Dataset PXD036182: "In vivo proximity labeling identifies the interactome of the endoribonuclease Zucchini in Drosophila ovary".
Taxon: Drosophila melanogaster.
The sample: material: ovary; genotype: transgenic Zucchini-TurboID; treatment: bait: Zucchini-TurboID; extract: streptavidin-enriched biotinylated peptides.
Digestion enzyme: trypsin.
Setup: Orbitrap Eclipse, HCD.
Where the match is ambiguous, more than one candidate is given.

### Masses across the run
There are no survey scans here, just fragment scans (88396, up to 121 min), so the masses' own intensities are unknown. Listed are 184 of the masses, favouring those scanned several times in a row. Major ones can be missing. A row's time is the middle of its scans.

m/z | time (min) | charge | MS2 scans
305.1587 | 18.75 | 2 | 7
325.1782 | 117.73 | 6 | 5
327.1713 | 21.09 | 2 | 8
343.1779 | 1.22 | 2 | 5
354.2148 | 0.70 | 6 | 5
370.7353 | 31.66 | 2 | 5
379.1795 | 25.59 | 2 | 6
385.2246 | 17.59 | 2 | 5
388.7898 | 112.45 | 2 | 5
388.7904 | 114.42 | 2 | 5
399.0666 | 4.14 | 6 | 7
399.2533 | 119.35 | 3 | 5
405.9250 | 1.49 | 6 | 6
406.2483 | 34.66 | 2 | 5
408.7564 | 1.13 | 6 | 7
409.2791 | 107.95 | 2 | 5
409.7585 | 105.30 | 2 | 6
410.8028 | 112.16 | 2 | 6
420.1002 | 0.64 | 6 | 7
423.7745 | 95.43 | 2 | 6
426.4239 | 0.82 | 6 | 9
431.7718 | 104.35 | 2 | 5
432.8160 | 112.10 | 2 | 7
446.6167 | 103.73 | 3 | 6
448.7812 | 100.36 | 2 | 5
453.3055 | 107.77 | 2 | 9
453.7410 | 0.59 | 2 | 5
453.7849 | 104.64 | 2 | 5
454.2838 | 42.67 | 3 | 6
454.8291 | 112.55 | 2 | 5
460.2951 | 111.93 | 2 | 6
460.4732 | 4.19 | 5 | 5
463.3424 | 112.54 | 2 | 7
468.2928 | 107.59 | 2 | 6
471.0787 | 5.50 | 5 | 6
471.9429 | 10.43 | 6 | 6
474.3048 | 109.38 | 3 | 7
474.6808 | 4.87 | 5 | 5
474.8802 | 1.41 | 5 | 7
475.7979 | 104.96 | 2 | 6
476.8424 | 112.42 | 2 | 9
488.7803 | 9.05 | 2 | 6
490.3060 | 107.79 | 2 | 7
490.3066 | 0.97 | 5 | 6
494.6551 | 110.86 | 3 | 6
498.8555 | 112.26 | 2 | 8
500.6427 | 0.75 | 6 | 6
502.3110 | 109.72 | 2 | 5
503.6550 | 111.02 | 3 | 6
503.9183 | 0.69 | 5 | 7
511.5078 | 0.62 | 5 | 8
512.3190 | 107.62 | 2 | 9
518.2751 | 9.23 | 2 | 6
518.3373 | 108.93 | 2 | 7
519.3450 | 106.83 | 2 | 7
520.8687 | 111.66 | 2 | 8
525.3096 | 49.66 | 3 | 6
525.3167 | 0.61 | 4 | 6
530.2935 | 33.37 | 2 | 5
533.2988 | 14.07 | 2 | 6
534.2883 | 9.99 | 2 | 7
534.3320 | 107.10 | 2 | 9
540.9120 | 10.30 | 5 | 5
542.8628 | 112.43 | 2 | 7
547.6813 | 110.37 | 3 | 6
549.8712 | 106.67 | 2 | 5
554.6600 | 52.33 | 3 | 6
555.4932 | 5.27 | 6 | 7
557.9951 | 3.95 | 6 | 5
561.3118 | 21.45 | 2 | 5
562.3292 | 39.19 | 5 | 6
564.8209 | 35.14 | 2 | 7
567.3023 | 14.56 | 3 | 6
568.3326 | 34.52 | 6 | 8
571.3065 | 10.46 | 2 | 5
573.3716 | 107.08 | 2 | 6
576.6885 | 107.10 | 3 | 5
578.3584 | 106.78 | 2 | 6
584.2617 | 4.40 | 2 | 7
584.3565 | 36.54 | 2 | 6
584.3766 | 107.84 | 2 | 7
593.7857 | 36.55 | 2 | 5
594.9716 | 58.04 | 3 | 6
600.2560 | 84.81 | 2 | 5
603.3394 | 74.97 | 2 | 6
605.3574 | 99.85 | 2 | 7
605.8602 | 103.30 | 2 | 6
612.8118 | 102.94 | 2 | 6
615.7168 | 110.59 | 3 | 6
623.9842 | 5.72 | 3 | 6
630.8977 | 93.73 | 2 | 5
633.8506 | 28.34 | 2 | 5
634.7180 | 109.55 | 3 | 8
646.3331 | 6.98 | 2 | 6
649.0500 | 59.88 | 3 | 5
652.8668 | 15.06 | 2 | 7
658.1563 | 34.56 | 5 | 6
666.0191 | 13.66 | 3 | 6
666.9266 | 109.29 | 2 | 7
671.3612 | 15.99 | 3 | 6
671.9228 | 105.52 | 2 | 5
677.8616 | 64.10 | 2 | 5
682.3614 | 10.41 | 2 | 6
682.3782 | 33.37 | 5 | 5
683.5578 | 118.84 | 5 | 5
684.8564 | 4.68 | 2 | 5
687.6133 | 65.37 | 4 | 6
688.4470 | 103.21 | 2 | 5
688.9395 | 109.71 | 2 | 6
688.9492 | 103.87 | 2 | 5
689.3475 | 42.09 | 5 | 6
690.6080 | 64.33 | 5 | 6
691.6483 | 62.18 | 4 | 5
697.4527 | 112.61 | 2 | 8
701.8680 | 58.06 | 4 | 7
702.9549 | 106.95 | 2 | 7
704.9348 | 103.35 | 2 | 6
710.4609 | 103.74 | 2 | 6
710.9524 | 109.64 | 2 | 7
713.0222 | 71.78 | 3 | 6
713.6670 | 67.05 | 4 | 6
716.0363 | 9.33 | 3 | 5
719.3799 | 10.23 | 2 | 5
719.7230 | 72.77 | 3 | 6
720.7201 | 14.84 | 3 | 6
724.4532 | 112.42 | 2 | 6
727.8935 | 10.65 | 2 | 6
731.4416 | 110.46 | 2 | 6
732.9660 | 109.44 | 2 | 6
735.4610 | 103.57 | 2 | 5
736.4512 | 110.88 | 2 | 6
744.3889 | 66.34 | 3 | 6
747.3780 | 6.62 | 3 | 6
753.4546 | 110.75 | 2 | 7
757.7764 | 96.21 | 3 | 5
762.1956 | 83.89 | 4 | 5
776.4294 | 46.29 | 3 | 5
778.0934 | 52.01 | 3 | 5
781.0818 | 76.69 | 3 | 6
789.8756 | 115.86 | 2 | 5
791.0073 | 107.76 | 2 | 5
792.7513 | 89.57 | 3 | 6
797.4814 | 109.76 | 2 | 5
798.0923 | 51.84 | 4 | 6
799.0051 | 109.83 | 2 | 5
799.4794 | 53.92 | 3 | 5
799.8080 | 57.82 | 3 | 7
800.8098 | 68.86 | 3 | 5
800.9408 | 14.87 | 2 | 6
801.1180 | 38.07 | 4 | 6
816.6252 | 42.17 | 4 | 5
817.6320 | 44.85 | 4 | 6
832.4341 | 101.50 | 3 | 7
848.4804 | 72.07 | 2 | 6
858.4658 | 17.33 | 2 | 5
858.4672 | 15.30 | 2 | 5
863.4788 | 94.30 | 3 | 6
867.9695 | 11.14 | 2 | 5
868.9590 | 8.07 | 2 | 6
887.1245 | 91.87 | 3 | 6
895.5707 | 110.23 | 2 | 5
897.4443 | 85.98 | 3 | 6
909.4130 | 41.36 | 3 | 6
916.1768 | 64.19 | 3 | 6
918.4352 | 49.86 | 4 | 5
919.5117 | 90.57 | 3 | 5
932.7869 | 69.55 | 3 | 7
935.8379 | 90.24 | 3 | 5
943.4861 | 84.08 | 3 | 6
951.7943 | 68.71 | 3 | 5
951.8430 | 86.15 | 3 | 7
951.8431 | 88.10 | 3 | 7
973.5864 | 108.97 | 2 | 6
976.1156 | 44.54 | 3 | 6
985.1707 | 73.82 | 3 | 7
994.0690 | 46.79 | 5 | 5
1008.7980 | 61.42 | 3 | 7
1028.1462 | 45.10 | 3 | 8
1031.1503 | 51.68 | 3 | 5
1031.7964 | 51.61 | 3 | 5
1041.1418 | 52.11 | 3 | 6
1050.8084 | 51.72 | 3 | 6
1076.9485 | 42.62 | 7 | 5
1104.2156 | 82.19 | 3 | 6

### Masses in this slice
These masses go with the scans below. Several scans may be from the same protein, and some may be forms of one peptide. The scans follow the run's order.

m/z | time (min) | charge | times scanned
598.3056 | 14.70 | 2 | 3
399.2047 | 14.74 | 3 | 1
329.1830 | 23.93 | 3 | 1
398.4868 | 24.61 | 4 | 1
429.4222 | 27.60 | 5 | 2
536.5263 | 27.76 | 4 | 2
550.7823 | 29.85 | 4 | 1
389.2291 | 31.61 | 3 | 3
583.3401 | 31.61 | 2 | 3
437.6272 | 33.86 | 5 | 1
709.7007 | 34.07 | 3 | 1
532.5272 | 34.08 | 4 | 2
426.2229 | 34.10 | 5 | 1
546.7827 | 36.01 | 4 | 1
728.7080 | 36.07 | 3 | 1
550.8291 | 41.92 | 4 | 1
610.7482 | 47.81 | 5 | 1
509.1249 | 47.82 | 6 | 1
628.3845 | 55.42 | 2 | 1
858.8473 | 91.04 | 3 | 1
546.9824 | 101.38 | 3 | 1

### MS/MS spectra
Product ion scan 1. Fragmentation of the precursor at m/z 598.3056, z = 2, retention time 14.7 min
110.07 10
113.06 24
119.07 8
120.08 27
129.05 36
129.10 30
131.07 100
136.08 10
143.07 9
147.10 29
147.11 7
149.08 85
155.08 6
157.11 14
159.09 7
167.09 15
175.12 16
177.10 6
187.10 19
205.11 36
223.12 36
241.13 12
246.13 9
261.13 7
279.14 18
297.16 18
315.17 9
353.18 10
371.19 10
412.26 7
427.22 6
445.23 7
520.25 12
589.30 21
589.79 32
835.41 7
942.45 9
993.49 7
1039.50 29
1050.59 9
Ions assigned:
175.12	y1 +R
942.45	y7
1039.50	y8 +P
520.25	y8²⁺
835.41	b7
157.11	y1-H2O
589.30	precursor-H2O²⁺
589.79	precursor-NH3²⁺
136.08	imm. Y
159.09	imm. W
Candidate sequences:
- RPPYYGTWR, 99%

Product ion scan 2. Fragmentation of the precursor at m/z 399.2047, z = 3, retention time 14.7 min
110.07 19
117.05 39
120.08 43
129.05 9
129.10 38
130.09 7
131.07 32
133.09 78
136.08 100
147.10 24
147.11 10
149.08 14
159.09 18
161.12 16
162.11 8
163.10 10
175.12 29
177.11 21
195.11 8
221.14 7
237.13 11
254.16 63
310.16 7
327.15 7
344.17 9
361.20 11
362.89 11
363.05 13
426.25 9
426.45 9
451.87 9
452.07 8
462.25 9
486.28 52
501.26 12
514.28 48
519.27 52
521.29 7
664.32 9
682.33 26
Ions assigned:
175.12	y1 +R
361.20	y2 +W
462.25	y3 +T
519.27	y4 +G
682.33	y5 +Y
254.16	b2 +RP
514.28	b4 +PY
344.17	y2-NH3
501.26	y4-H2O
664.32	y5-H2O
237.13	b2-NH3
486.28	a4
195.11	internal PP
136.08	imm. Y
159.09	imm. W
Candidate sequences:
- RPPYYGTWR, 99%

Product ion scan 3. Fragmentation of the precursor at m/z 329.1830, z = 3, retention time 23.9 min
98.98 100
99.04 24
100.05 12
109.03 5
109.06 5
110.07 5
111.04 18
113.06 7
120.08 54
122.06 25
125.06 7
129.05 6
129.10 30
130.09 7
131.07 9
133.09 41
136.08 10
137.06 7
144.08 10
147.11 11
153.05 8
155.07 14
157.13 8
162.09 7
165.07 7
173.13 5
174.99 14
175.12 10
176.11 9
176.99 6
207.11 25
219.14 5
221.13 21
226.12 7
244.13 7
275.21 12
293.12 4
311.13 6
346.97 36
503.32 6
Ions assigned:
147.11	y1 +K
275.21	y2 +K
503.32	y4 +LD
129.10	y1-H2O
130.09	y1-NH3
207.11	a2
120.08	imm. F
Candidate sequences:
- SFTFLDKK, 90%

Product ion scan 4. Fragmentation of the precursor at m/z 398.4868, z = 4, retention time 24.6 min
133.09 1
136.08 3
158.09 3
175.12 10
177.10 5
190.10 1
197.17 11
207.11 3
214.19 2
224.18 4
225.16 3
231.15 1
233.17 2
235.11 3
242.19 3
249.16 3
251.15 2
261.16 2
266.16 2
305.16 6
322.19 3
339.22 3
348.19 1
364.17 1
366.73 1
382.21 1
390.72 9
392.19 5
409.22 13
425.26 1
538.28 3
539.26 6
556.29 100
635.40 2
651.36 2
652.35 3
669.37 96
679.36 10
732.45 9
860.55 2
Ions assigned:
175.12	y1 +R
425.26	y3 +HI
635.40	y5 +PL
732.45	y6 +P
366.73	y6²⁺
860.55	y7 +K
158.09	y1-NH3
261.16	y4-NH3²⁺
177.10	a2
136.08	imm. Y
Candidate sequences:
- GFIYIHKPPLHIR, 90%

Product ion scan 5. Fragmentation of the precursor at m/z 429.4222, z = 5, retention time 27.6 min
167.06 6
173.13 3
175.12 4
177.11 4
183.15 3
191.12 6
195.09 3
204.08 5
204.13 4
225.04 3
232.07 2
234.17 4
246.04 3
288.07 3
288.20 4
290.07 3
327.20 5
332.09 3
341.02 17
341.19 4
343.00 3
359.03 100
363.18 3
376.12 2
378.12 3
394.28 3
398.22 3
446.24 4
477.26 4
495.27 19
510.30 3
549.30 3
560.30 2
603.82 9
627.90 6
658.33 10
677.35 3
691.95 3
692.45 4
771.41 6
Ions assigned:
204.13	y2 +GK
341.19	y3 +H
398.22	y4 +G
495.27	y5 +P
658.33	y6 +Y
771.41	y7 +I
560.30	y10²⁺ +GYK
603.82	y11²⁺ +S
677.35	y12²⁺ +F
446.24	b4
Candidate sequences:
- M[Oxidation]KIGLC[Carbamidomethyl]AFSGYKIYPGHGK, 99%

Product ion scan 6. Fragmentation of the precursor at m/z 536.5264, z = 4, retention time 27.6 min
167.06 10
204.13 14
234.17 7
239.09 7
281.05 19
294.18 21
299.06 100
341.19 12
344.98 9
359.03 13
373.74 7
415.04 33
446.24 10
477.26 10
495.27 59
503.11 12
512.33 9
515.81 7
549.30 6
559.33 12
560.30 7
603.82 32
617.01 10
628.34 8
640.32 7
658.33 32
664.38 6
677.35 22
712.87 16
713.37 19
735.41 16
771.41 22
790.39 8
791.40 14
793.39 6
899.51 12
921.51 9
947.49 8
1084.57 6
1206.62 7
The same neutral mass as scan 5, in a different charge state and at about the same time. Shared peaks include scan 5's y2, y3, y5, y6, y7, y10²⁺, y11²⁺ and y12²⁺.
Ions assigned:
204.13	y2 +GK
341.19	y3 +H
495.27	y5 +PG
658.33	y6 +Y
771.41	y7 +I
899.51	y8 +K
560.30	y10²⁺ +GY
1206.62	y11 +S
603.82	y11²⁺
677.35	y12²⁺ +F
712.87	y13²⁺ +A
446.24	b4
559.33	b5 +L
790.39	b7 +C[Carbamidomethyl]A
713.37	y13²⁺ M+1
Candidate sequences:
- M[Oxidation]KIGLC[Carbamidomethyl]AFSGYKIYPGHGK, 99%
Looks chimeric with: NRLKVYQGVYSVAVRDFK (4+, m/z 536.30): y2 294.18, b4 512.33, y5 664.38, y6 735.41, y8 921.51, y9 1084.57

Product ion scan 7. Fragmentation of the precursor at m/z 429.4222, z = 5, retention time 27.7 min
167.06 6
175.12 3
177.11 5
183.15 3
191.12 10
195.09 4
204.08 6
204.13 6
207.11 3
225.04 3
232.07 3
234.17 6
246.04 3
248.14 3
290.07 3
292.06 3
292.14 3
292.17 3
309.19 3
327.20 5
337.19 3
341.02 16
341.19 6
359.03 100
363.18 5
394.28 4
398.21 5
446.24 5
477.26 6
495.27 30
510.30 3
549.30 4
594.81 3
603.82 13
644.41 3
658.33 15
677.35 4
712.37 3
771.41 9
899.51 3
The same precursor as scan 5 and at about the same time. Recurring here: that scan's y2, y3, y4, y5, y6, y7, y11²⁺ and y12²⁺.
Ions assigned:
204.13	y2 +GK
341.19	y3 +H
398.21	y4 +G
495.27	y5 +P
248.14	y5²⁺
658.33	y6 +Y
771.41	y7 +I
899.51	y8 +K
603.82	y11²⁺ +SGY
677.35	y12²⁺ +F
446.24	b4
594.81	y11-H2O²⁺
292.14	internal PGH
Candidate sequences:
- M[Oxidation]KIGLC[Carbamidomethyl]AFSGYKIYPGHGK, 99%

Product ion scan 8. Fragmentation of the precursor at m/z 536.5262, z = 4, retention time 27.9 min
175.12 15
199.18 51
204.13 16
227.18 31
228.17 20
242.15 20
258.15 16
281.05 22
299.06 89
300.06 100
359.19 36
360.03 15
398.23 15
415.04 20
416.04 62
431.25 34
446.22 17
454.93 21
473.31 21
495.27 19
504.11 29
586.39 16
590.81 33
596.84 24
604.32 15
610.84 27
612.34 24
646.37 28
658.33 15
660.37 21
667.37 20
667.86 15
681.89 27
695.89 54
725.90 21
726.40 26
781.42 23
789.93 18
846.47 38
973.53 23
Same precursor as scan 6 and at about the same time. The peaks in common include that scan's y2, y5 and y6.
Ions assigned:
204.13	y2 +GK
495.27	y5 +PGH
658.33	y6 +Y
Candidate sequences:
- M[Oxidation]KIGLC[Carbamidomethyl]AFSGYKIYPGHGK, 60%

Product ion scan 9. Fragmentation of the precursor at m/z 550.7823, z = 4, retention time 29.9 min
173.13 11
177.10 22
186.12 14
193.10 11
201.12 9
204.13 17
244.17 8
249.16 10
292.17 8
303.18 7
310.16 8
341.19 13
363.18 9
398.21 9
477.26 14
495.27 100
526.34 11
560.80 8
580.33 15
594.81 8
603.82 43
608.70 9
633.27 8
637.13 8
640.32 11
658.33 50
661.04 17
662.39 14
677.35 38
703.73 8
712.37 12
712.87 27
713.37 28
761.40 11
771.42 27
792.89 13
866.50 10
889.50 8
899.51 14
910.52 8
Compared with scan 6, this peptide measures about 57.02 Da heavier. Recurring here: scan 6's y3, y5, y6, y7, y8, y11²⁺, y12²⁺ and y13²⁺.
Ions assigned:
204.13	y2 +GK
341.19	y3 +H
398.21	y4 +G
495.27	y5 +P
658.33	y6 +Y
771.42	y7 +I
899.51	y8 +K
603.82	y11²⁺ +SGY
677.35	y12²⁺ +F
712.87	y13²⁺ +A
792.89	y14²⁺ +C[Carbamidomethyl]
186.12	y2-H2O
594.81	y11-H2O²⁺
292.17	internal YK
713.37	y13²⁺ M+1
Candidate sequences:
- [Carbamidomethyl]-M[Oxidation]KIGLC[Carbamidomethyl]AFSGYKIYPGHGK, 60%
- M[Oxidation]K[Carbamidomethyl]IGLC[Carbamidomethyl]AFSGYKIYPGHGK, 10%

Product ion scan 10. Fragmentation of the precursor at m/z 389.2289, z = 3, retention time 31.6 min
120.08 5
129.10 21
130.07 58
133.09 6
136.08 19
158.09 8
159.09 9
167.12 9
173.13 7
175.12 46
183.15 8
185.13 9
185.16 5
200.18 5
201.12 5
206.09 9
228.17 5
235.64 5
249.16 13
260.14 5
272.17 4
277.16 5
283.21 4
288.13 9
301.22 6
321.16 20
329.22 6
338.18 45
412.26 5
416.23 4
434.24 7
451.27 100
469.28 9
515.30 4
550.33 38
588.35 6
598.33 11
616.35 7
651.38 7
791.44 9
Ions assigned:
175.12	y1 +R
338.18	y2 +Y
451.27	y3 +L
550.33	y4 +V
651.38	y5 +T
228.17	b2 +KV
329.22	b3 +T
515.30	b4 +W
616.35	b5 +T
158.09	y1-NH3
321.16	y2-NH3
434.24	y3-NH3
598.33	b5-H2O
200.18	a2
301.22	a3
588.35	a5
173.13	internal VT-CO
201.12	internal VT
249.16	internal LY-CO
260.14	internal TW-CO
277.16	internal LY
288.13	internal TW
136.08	imm. Y
159.09	imm. W
Candidate sequences:
- KVTWTVLYR, 99%

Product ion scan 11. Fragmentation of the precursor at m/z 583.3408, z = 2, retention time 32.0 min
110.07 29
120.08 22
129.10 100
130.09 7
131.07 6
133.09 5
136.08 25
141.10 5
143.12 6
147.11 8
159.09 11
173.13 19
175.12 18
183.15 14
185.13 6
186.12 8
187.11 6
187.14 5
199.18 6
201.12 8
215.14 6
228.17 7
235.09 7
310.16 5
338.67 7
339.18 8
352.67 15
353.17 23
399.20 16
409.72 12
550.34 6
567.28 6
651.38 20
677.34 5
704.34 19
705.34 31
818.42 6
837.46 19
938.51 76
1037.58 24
Same neutral mass as scan 10, at another charge and at about the same time. Shared peaks include scan 10's b2, y1, y4 and y5.
Ions assigned:
175.12	y1 +R
550.34	y4 +VLY
651.38	y5 +T
837.46	y6 +W
938.51	y7 +T
1037.58	y8 +V
228.17	b2 +KV
136.08	imm. Y
159.09	imm. W
Candidate sequences:
- KVTWTVLYR, 99%

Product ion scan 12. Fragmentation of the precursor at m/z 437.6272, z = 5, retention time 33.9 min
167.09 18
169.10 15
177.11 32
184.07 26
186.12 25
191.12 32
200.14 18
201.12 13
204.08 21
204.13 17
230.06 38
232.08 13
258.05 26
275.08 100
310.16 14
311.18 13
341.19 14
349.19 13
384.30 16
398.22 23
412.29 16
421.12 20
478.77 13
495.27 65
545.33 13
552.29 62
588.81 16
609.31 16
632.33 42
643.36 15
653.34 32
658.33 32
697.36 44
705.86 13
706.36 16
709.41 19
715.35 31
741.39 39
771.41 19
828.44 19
Compared with scan 6, this peptide measures about 41.02 Da heavier. Shared peaks include scan 6's y2, y3, y5, y6 and y7.
Ions assigned:
204.13	y2 +GK
341.19	y3 +H
398.22	y4 +G
495.27	y5 +P
658.33	y6 +Y
771.41	y7 +I
478.77	y8²⁺ +K[Carbamidomethyl]
588.81	y10²⁺ +GY
632.33	y11²⁺ +S
705.86	y12²⁺ +F
741.39	y13²⁺ +A
186.12	y2-H2O
412.29	internal KIGL
706.36	y12²⁺ M+1
Candidate sequences:
- MKIGLC[Carbamidomethyl]AFSGYK[Carbamidomethyl]IYPGHGK, 60%
- MKIGLC[Carbamidomethyl]AFSGYKIYPGH[Carbamidomethyl]GK, 10%

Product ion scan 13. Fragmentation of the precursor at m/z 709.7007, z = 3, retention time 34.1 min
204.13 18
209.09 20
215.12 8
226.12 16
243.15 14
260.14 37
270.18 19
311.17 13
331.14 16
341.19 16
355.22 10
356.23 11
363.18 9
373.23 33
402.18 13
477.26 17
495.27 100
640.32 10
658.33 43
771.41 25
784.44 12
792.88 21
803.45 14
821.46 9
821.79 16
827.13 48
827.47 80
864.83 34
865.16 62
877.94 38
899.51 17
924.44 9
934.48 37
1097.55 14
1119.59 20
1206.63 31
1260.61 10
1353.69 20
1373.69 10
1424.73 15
Relative to scan 5, this peptide measures about 15.99 Da lighter. Recurring here: scan 5's y2, y3, y5, y6 and y7.
Ions assigned:
204.13	y2 +GK
341.19	y3 +H
495.27	y5 +PG
658.33	y6 +Y
771.41	y7 +I
899.51	y8 +K
1119.59	y10 +GY
1206.63	y11 +S
1353.69	y12 +F
1424.73	y13 +A
792.88	y14²⁺ +C[Carbamidomethyl]
877.94	y16²⁺ +GL
934.48	y17²⁺ +I
260.14	b2 +MK
373.23	b3 +I
355.22	b3-H2O
331.14	internal GLC[Carbamidomethyl]
402.18	internal GLC[Carbamidomethyl]A
Candidate sequences:
- MKIGLC[Carbamidomethyl]AFSGYKIYPGHGK, 99%

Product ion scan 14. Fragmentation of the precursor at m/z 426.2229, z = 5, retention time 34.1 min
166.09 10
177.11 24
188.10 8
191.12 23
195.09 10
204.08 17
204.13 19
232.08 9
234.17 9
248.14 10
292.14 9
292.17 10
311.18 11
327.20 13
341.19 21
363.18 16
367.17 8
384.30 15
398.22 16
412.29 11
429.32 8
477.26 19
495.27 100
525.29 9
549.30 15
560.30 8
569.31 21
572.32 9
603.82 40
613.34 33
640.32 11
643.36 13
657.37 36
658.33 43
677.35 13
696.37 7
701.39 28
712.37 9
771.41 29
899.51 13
Same neutral mass as scan 13, at another charge and at about the same time. Shared peaks include that scan's y2, y3, y5, y6, y7 and y8.
Ions assigned:
204.13	y2 +GK
341.19	y3 +H
398.22	y4 +G
495.27	y5 +P
248.14	y5²⁺
658.33	y6 +Y
771.41	y7 +I
899.51	y8 +K
560.30	y10²⁺ +GY
603.82	y11²⁺ +S
677.35	y12²⁺ +F
195.09	internal GH
204.08	internal C[Carbamidomethyl]A-CO
232.08	internal C[Carbamidomethyl]A
292.14	internal PGH
292.17	internal YK
412.29	internal KIGL
Candidate sequences:
- MKIGLC[Carbamidomethyl]AFSGYKIYPGHGK, 99%

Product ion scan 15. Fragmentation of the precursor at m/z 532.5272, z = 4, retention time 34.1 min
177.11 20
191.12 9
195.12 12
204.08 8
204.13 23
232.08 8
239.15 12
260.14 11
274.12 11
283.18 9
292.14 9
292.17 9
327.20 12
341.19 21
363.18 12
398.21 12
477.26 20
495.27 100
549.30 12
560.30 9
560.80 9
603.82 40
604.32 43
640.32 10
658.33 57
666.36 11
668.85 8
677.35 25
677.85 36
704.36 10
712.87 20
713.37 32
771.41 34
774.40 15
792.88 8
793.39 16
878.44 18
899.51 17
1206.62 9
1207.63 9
The same neutral mass as scan 13, in a different charge state and at about the same time. The peaks in common include scan 13's y2, y3, y5, y6, y7, y8, y11 and y14²⁺.
Ions assigned:
204.13	y2 +GK
341.19	y3 +H
398.21	y4 +G
495.27	y5 +P
658.33	y6 +Y
771.41	y7 +I
899.51	y8 +K
560.30	y10²⁺ +GY
1206.62	y11 +S
603.82	y11²⁺
677.35	y12²⁺ +F
712.87	y13²⁺ +A
792.88	y14²⁺ +C[Carbamidomethyl]
260.14	b2 +MK
774.40	b7
204.08	internal C[Carbamidomethyl]A-CO
232.08	internal C[Carbamidomethyl]A
274.12	internal LC[Carbamidomethyl]
292.14	internal PGH
292.17	internal YK
560.80	y10²⁺ M+1
604.32	y11²⁺ M+1
677.85	y12²⁺ M+1
713.37	y13²⁺ M+1
793.39	y14²⁺ M+1
1207.63	y11 M+1
Candidate sequences:
- MKIGLC[Carbamidomethyl]AFSGYKIYPGHGK, 99%

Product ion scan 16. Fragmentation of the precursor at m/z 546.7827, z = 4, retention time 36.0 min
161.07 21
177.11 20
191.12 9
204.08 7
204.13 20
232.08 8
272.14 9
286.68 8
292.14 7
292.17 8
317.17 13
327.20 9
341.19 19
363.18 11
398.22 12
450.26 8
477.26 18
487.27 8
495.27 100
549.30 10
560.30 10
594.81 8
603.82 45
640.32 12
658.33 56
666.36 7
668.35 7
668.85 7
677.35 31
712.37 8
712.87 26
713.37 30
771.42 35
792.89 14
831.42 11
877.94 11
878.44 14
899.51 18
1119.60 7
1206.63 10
Compared with scan 13, this peptide measures about 57.02 Da heavier. The peaks in common include that scan's y5, y6, y7, y8, y10, y11, y14²⁺ and y16²⁺. Moved by the same mass: scan 13's b2 to 317.17.
Ions assigned:
204.13	y2 +GK
341.19	y3 +H
398.22	y4 +G
495.27	y5 +P
658.33	y6 +Y
771.42	y7 +I
899.51	y8 +K
450.26	y8²⁺
1119.60	y10 +GY
560.30	y10²⁺
1206.63	y11 +S
603.82	y11²⁺
677.35	y12²⁺ +F
712.87	y13²⁺ +A
792.89	y14²⁺ +C[Carbamidomethyl]
877.94	y16²⁺ +GL
317.17	b2 +[Carbamidomethyl]-MK
487.27	b4 +IG
831.42	b7 +LC[Carbamidomethyl]A
594.81	y11-H2O²⁺
668.35	y12-H2O²⁺
292.17	b5-NH3²⁺
161.07	a1
204.08	internal C[Carbamidomethyl]A-CO
232.08	internal C[Carbamidomethyl]A
292.14	internal PGH
668.85	y12-H2O²⁺ M+1
713.37	y13²⁺ M+1
878.44	y16²⁺ M+1
Candidate sequences:
- [Carbamidomethyl]-MKIGLC[Carbamidomethyl]AFSGYKIYPGHGK, 60%
- MK[Carbamidomethyl]IGLC[Carbamidomethyl]AFSGYKIYPGHGK, 10%

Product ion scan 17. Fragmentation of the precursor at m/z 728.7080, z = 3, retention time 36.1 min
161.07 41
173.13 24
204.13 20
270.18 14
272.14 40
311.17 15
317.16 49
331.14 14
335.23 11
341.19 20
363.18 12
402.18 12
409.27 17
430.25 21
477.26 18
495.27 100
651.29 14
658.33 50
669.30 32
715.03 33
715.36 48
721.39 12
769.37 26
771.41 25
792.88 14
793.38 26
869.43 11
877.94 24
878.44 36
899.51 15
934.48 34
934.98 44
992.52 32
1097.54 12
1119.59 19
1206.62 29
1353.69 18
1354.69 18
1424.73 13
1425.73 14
Against scan 13, the neutral mass is about 57.02 Da heavier. Shared peaks include scan 13's y8, y10, y11, y12, y13, y14²⁺, y16²⁺ and y17²⁺. Moved by the same mass: scan 13's b2 to 317.16, b3 to 430.25.
Ions assigned:
204.13	y2 +GK
341.19	y3 +H
495.27	y5 +PG
658.33	y6 +Y
771.41	y7 +I
899.51	y8 +K
1119.59	y10 +GY
1206.62	y11 +S
1353.69	y12 +F
1424.73	y13 +A
792.88	y14²⁺ +C[Carbamidomethyl]
877.94	y16²⁺ +GL
934.48	y17²⁺ +I
317.16	b2 +[Carbamidomethyl]-MK
430.25	b3 +I
161.07	a1
331.14	internal GLC[Carbamidomethyl]
402.18	internal GLC[Carbamidomethyl]A
793.38	y14²⁺ M+1
878.44	y16²⁺ M+1
934.98	y17²⁺ M+1
1354.69	y12 M+1
1425.73	y13 M+1
Candidate sequences:
- [Carbamidomethyl]-MKIGLC[Carbamidomethyl]AFSGYKIYPGHGK, 65%
- MK[Carbamidomethyl]IGLC[Carbamidomethyl]AFSGYKIYPGHGK, 10%

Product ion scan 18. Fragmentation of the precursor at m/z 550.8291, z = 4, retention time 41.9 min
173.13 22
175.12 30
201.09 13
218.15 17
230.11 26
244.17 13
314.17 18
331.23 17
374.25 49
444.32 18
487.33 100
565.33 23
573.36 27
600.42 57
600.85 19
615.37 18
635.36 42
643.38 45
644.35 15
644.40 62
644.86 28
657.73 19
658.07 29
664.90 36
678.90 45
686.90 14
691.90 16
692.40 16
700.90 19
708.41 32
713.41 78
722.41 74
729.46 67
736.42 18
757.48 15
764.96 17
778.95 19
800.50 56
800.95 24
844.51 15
Ions assigned:
175.12	y1 +R
374.25	y3 +AK
487.33	y4 +L
244.17	y4²⁺
600.42	y5 +I
729.46	y6 +E
800.50	y7 +A
657.73	y18³⁺
230.11	b2 +TQ
565.33	b10²⁺
600.85	b11²⁺ +A
700.90	b13²⁺ +SL
736.42	b14²⁺ +A
800.95	b15²⁺ +E
635.36	b12-H2O²⁺
691.90	b13-H2O²⁺
201.09	internal AE
314.17	internal LAE
658.07	y18³⁺ M+1
692.40	b13-H2O²⁺ M+1
Candidate sequences:
- TQKFQRAIVGASLAEILAKR, 99%

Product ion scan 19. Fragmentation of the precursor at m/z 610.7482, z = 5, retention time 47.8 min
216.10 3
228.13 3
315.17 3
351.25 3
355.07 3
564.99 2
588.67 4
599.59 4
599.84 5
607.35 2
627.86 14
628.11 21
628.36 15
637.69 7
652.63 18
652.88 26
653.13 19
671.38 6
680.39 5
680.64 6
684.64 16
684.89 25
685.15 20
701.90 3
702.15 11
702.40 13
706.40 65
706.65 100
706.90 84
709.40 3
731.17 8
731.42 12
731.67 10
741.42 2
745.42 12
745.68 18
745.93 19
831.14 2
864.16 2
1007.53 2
Ions assigned:
564.99	y15³⁺
588.67	y16³⁺ +A
637.69	y17³⁺ +F
671.38	y18³⁺ +T
228.13	b3 +AGV
315.17	b4 +S
607.35	precursor-NH3⁵⁺
Candidate sequences:
- AGVSQVLNRLTFASTLSHLRRVNSPIGR, 90%

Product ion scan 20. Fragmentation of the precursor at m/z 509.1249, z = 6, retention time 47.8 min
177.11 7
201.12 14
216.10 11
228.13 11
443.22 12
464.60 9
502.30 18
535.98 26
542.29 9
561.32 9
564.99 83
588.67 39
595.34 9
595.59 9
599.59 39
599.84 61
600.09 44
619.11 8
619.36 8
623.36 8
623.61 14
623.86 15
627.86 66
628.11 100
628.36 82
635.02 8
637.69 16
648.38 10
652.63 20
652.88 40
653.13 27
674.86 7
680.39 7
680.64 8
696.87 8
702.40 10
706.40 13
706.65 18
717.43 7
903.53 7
Same neutral mass as scan 19, at another charge and at about the same time. Shared peaks include scan 19's b3, y15³⁺, y16³⁺ and y17³⁺.
Ions assigned:
464.60	y12³⁺
502.30	y13³⁺ +L
535.98	y14³⁺ +T
564.99	y15³⁺ +S
588.67	y16³⁺ +A
637.69	y17³⁺ +F
228.13	b3 +AGV
443.22	b5 +SQ
542.29	b6 +V
561.32	b11-H2O²⁺
Candidate sequences:
- AGVSQVLNRLTFASTLSHLRRVNSPIGR, 90%

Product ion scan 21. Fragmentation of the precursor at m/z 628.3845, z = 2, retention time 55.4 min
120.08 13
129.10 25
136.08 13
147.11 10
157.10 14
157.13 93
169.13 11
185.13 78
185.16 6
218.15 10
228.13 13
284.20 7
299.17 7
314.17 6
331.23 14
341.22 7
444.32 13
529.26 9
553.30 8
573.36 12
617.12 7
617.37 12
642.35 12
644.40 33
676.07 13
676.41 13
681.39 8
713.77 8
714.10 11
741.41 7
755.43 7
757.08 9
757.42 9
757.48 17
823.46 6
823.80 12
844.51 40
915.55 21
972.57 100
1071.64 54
Ions assigned:
147.11	y1 +K
218.15	y2 +A
331.23	y3 +L
444.32	y4 +I
573.36	y5 +E
644.40	y6 +A
757.48	y7 +L
844.51	y8 +S
915.55	y9 +A
972.57	y10 +G
1071.64	y11 +V
185.13	b2 +AI
284.20	b3 +V
341.22	b4 +G
129.10	y1-H2O
157.13	a2
157.10	internal VG
228.13	internal VGA
314.17	internal LAE
Candidate sequences:
- AIVGASLAEILAK, 99%

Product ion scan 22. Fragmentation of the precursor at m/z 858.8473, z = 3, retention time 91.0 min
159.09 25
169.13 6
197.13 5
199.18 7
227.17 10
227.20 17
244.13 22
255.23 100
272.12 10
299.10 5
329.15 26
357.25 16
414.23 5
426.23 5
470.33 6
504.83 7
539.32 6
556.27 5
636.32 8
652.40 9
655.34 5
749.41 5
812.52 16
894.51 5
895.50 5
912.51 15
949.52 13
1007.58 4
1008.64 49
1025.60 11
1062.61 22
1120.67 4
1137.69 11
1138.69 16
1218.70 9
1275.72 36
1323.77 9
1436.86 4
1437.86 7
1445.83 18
Ions assigned:
357.25	y3 +PIK
470.33	y4 +L
812.52	y8
1008.64	y10 +PV
504.83	y10²⁺
1137.69	y11 +E
1323.77	y12 +W
1436.86	y13 +L
227.17	b2 +IL
912.51	b9
1025.60	b10 +L
1138.69	b11 +I
1437.86	b13 +LW
652.40	b7-H2O
894.51	b9-H2O
895.50	b9-NH3
1007.58	b10-H2O
1120.67	b11-H2O
199.18	a2
169.13	internal PV-CO
197.13	internal PV
244.13	internal TAA
426.23	internal PVGAT
539.32	internal PVGATL
159.09	imm. W
Candidate sequences:
- ILSLTAANQLILWEPVGATLLPIK, 90%

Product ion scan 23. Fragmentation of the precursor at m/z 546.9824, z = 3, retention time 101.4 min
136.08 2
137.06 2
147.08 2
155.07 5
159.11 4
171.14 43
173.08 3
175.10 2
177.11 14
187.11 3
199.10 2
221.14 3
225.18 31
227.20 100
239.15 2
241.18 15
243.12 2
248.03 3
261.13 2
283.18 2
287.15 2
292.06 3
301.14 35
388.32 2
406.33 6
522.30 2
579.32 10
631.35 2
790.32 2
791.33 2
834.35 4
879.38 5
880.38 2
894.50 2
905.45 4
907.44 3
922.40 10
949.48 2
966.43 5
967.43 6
Ions assigned:
522.30	y4
579.32	y5 +G
894.50	y8 +TTL
187.11	b2 +SV
631.35	b6
159.11	a2
Candidate sequences:
- SVMLSLLTTLGFLSR with an M+1 precursor, 75%

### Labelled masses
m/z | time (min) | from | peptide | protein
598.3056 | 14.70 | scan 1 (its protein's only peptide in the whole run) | RPPYYGTWR | Caf1-180 (rests on one peptide)
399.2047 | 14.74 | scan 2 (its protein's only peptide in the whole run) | RPPYYGTWR | Caf1-180 (rests on one peptide)
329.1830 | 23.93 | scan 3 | SFTFLDKK | RpL24
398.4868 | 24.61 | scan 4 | GFIYIHKPPLHIR | Ssrp
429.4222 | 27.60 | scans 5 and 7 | M[Oxidation]KIGLC[Carbamidomethyl]AFSGYKIYPGHGK | RpL24
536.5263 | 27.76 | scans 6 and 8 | M[Oxidation]KIGLC[Carbamidomethyl]AFSGYKIYPGHGK | RpL24
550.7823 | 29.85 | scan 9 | [Carbamidomethyl]-M[Oxidation]KIGLC[Carbamidomethyl]AFSGYKIYPGHGK (uncertain) | RpL24, if the peptide is right
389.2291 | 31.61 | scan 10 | KVTWTVLYR | RpL24
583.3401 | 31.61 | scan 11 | KVTWTVLYR | RpL24
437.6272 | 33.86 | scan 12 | MKIGLC[Carbamidomethyl]AFSGYK[Carbamidomethyl]IYPGHGK (uncertain) | RpL24, if the peptide is right
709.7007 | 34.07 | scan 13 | MKIGLC[Carbamidomethyl]AFSGYKIYPGHGK | RpL24
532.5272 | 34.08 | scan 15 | MKIGLC[Carbamidomethyl]AFSGYKIYPGHGK | RpL24
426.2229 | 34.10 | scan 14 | MKIGLC[Carbamidomethyl]AFSGYKIYPGHGK | RpL24
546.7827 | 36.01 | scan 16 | [Carbamidomethyl]-MKIGLC[Carbamidomethyl]AFSGYKIYPGHGK (uncertain) | RpL24, if the peptide is right
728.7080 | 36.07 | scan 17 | [Carbamidomethyl]-MKIGLC[Carbamidomethyl]AFSGYKIYPGHGK (uncertain) | RpL24, if the peptide is right
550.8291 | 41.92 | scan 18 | TQKFQRAIVGASLAEILAKR | RpL24
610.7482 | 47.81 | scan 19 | AGVSQVLNRLTFASTLSHLRRVNSPIGR | Polr2B
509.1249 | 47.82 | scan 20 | AGVSQVLNRLTFASTLSHLRRVNSPIGR | Polr2B
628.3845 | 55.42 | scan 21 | AIVGASLAEILAK | RpL24
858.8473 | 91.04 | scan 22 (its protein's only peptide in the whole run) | ILSLTAANQLILWEPVGATLLPIK | l(2)gl (rests on one peptide)
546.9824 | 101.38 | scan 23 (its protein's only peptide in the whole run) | SVMLSLLTTLGFLSR with an M+1 precursor (uncertain) | ssp3, if the peptide is right (rests on one peptide)

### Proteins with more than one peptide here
- Scans 3, 5, 6, 7, 10, 11, 13, 14, 15, 18 and 21: 5 peptides of Large ribosomal subunit protein eL24 (RpL24, Q9VJY6). These scans cover residues 1-19, 28-35, 48-56 and 75-94 of its 155 residues. Scans 8, 9, 12, 16 and 17 may belong here too.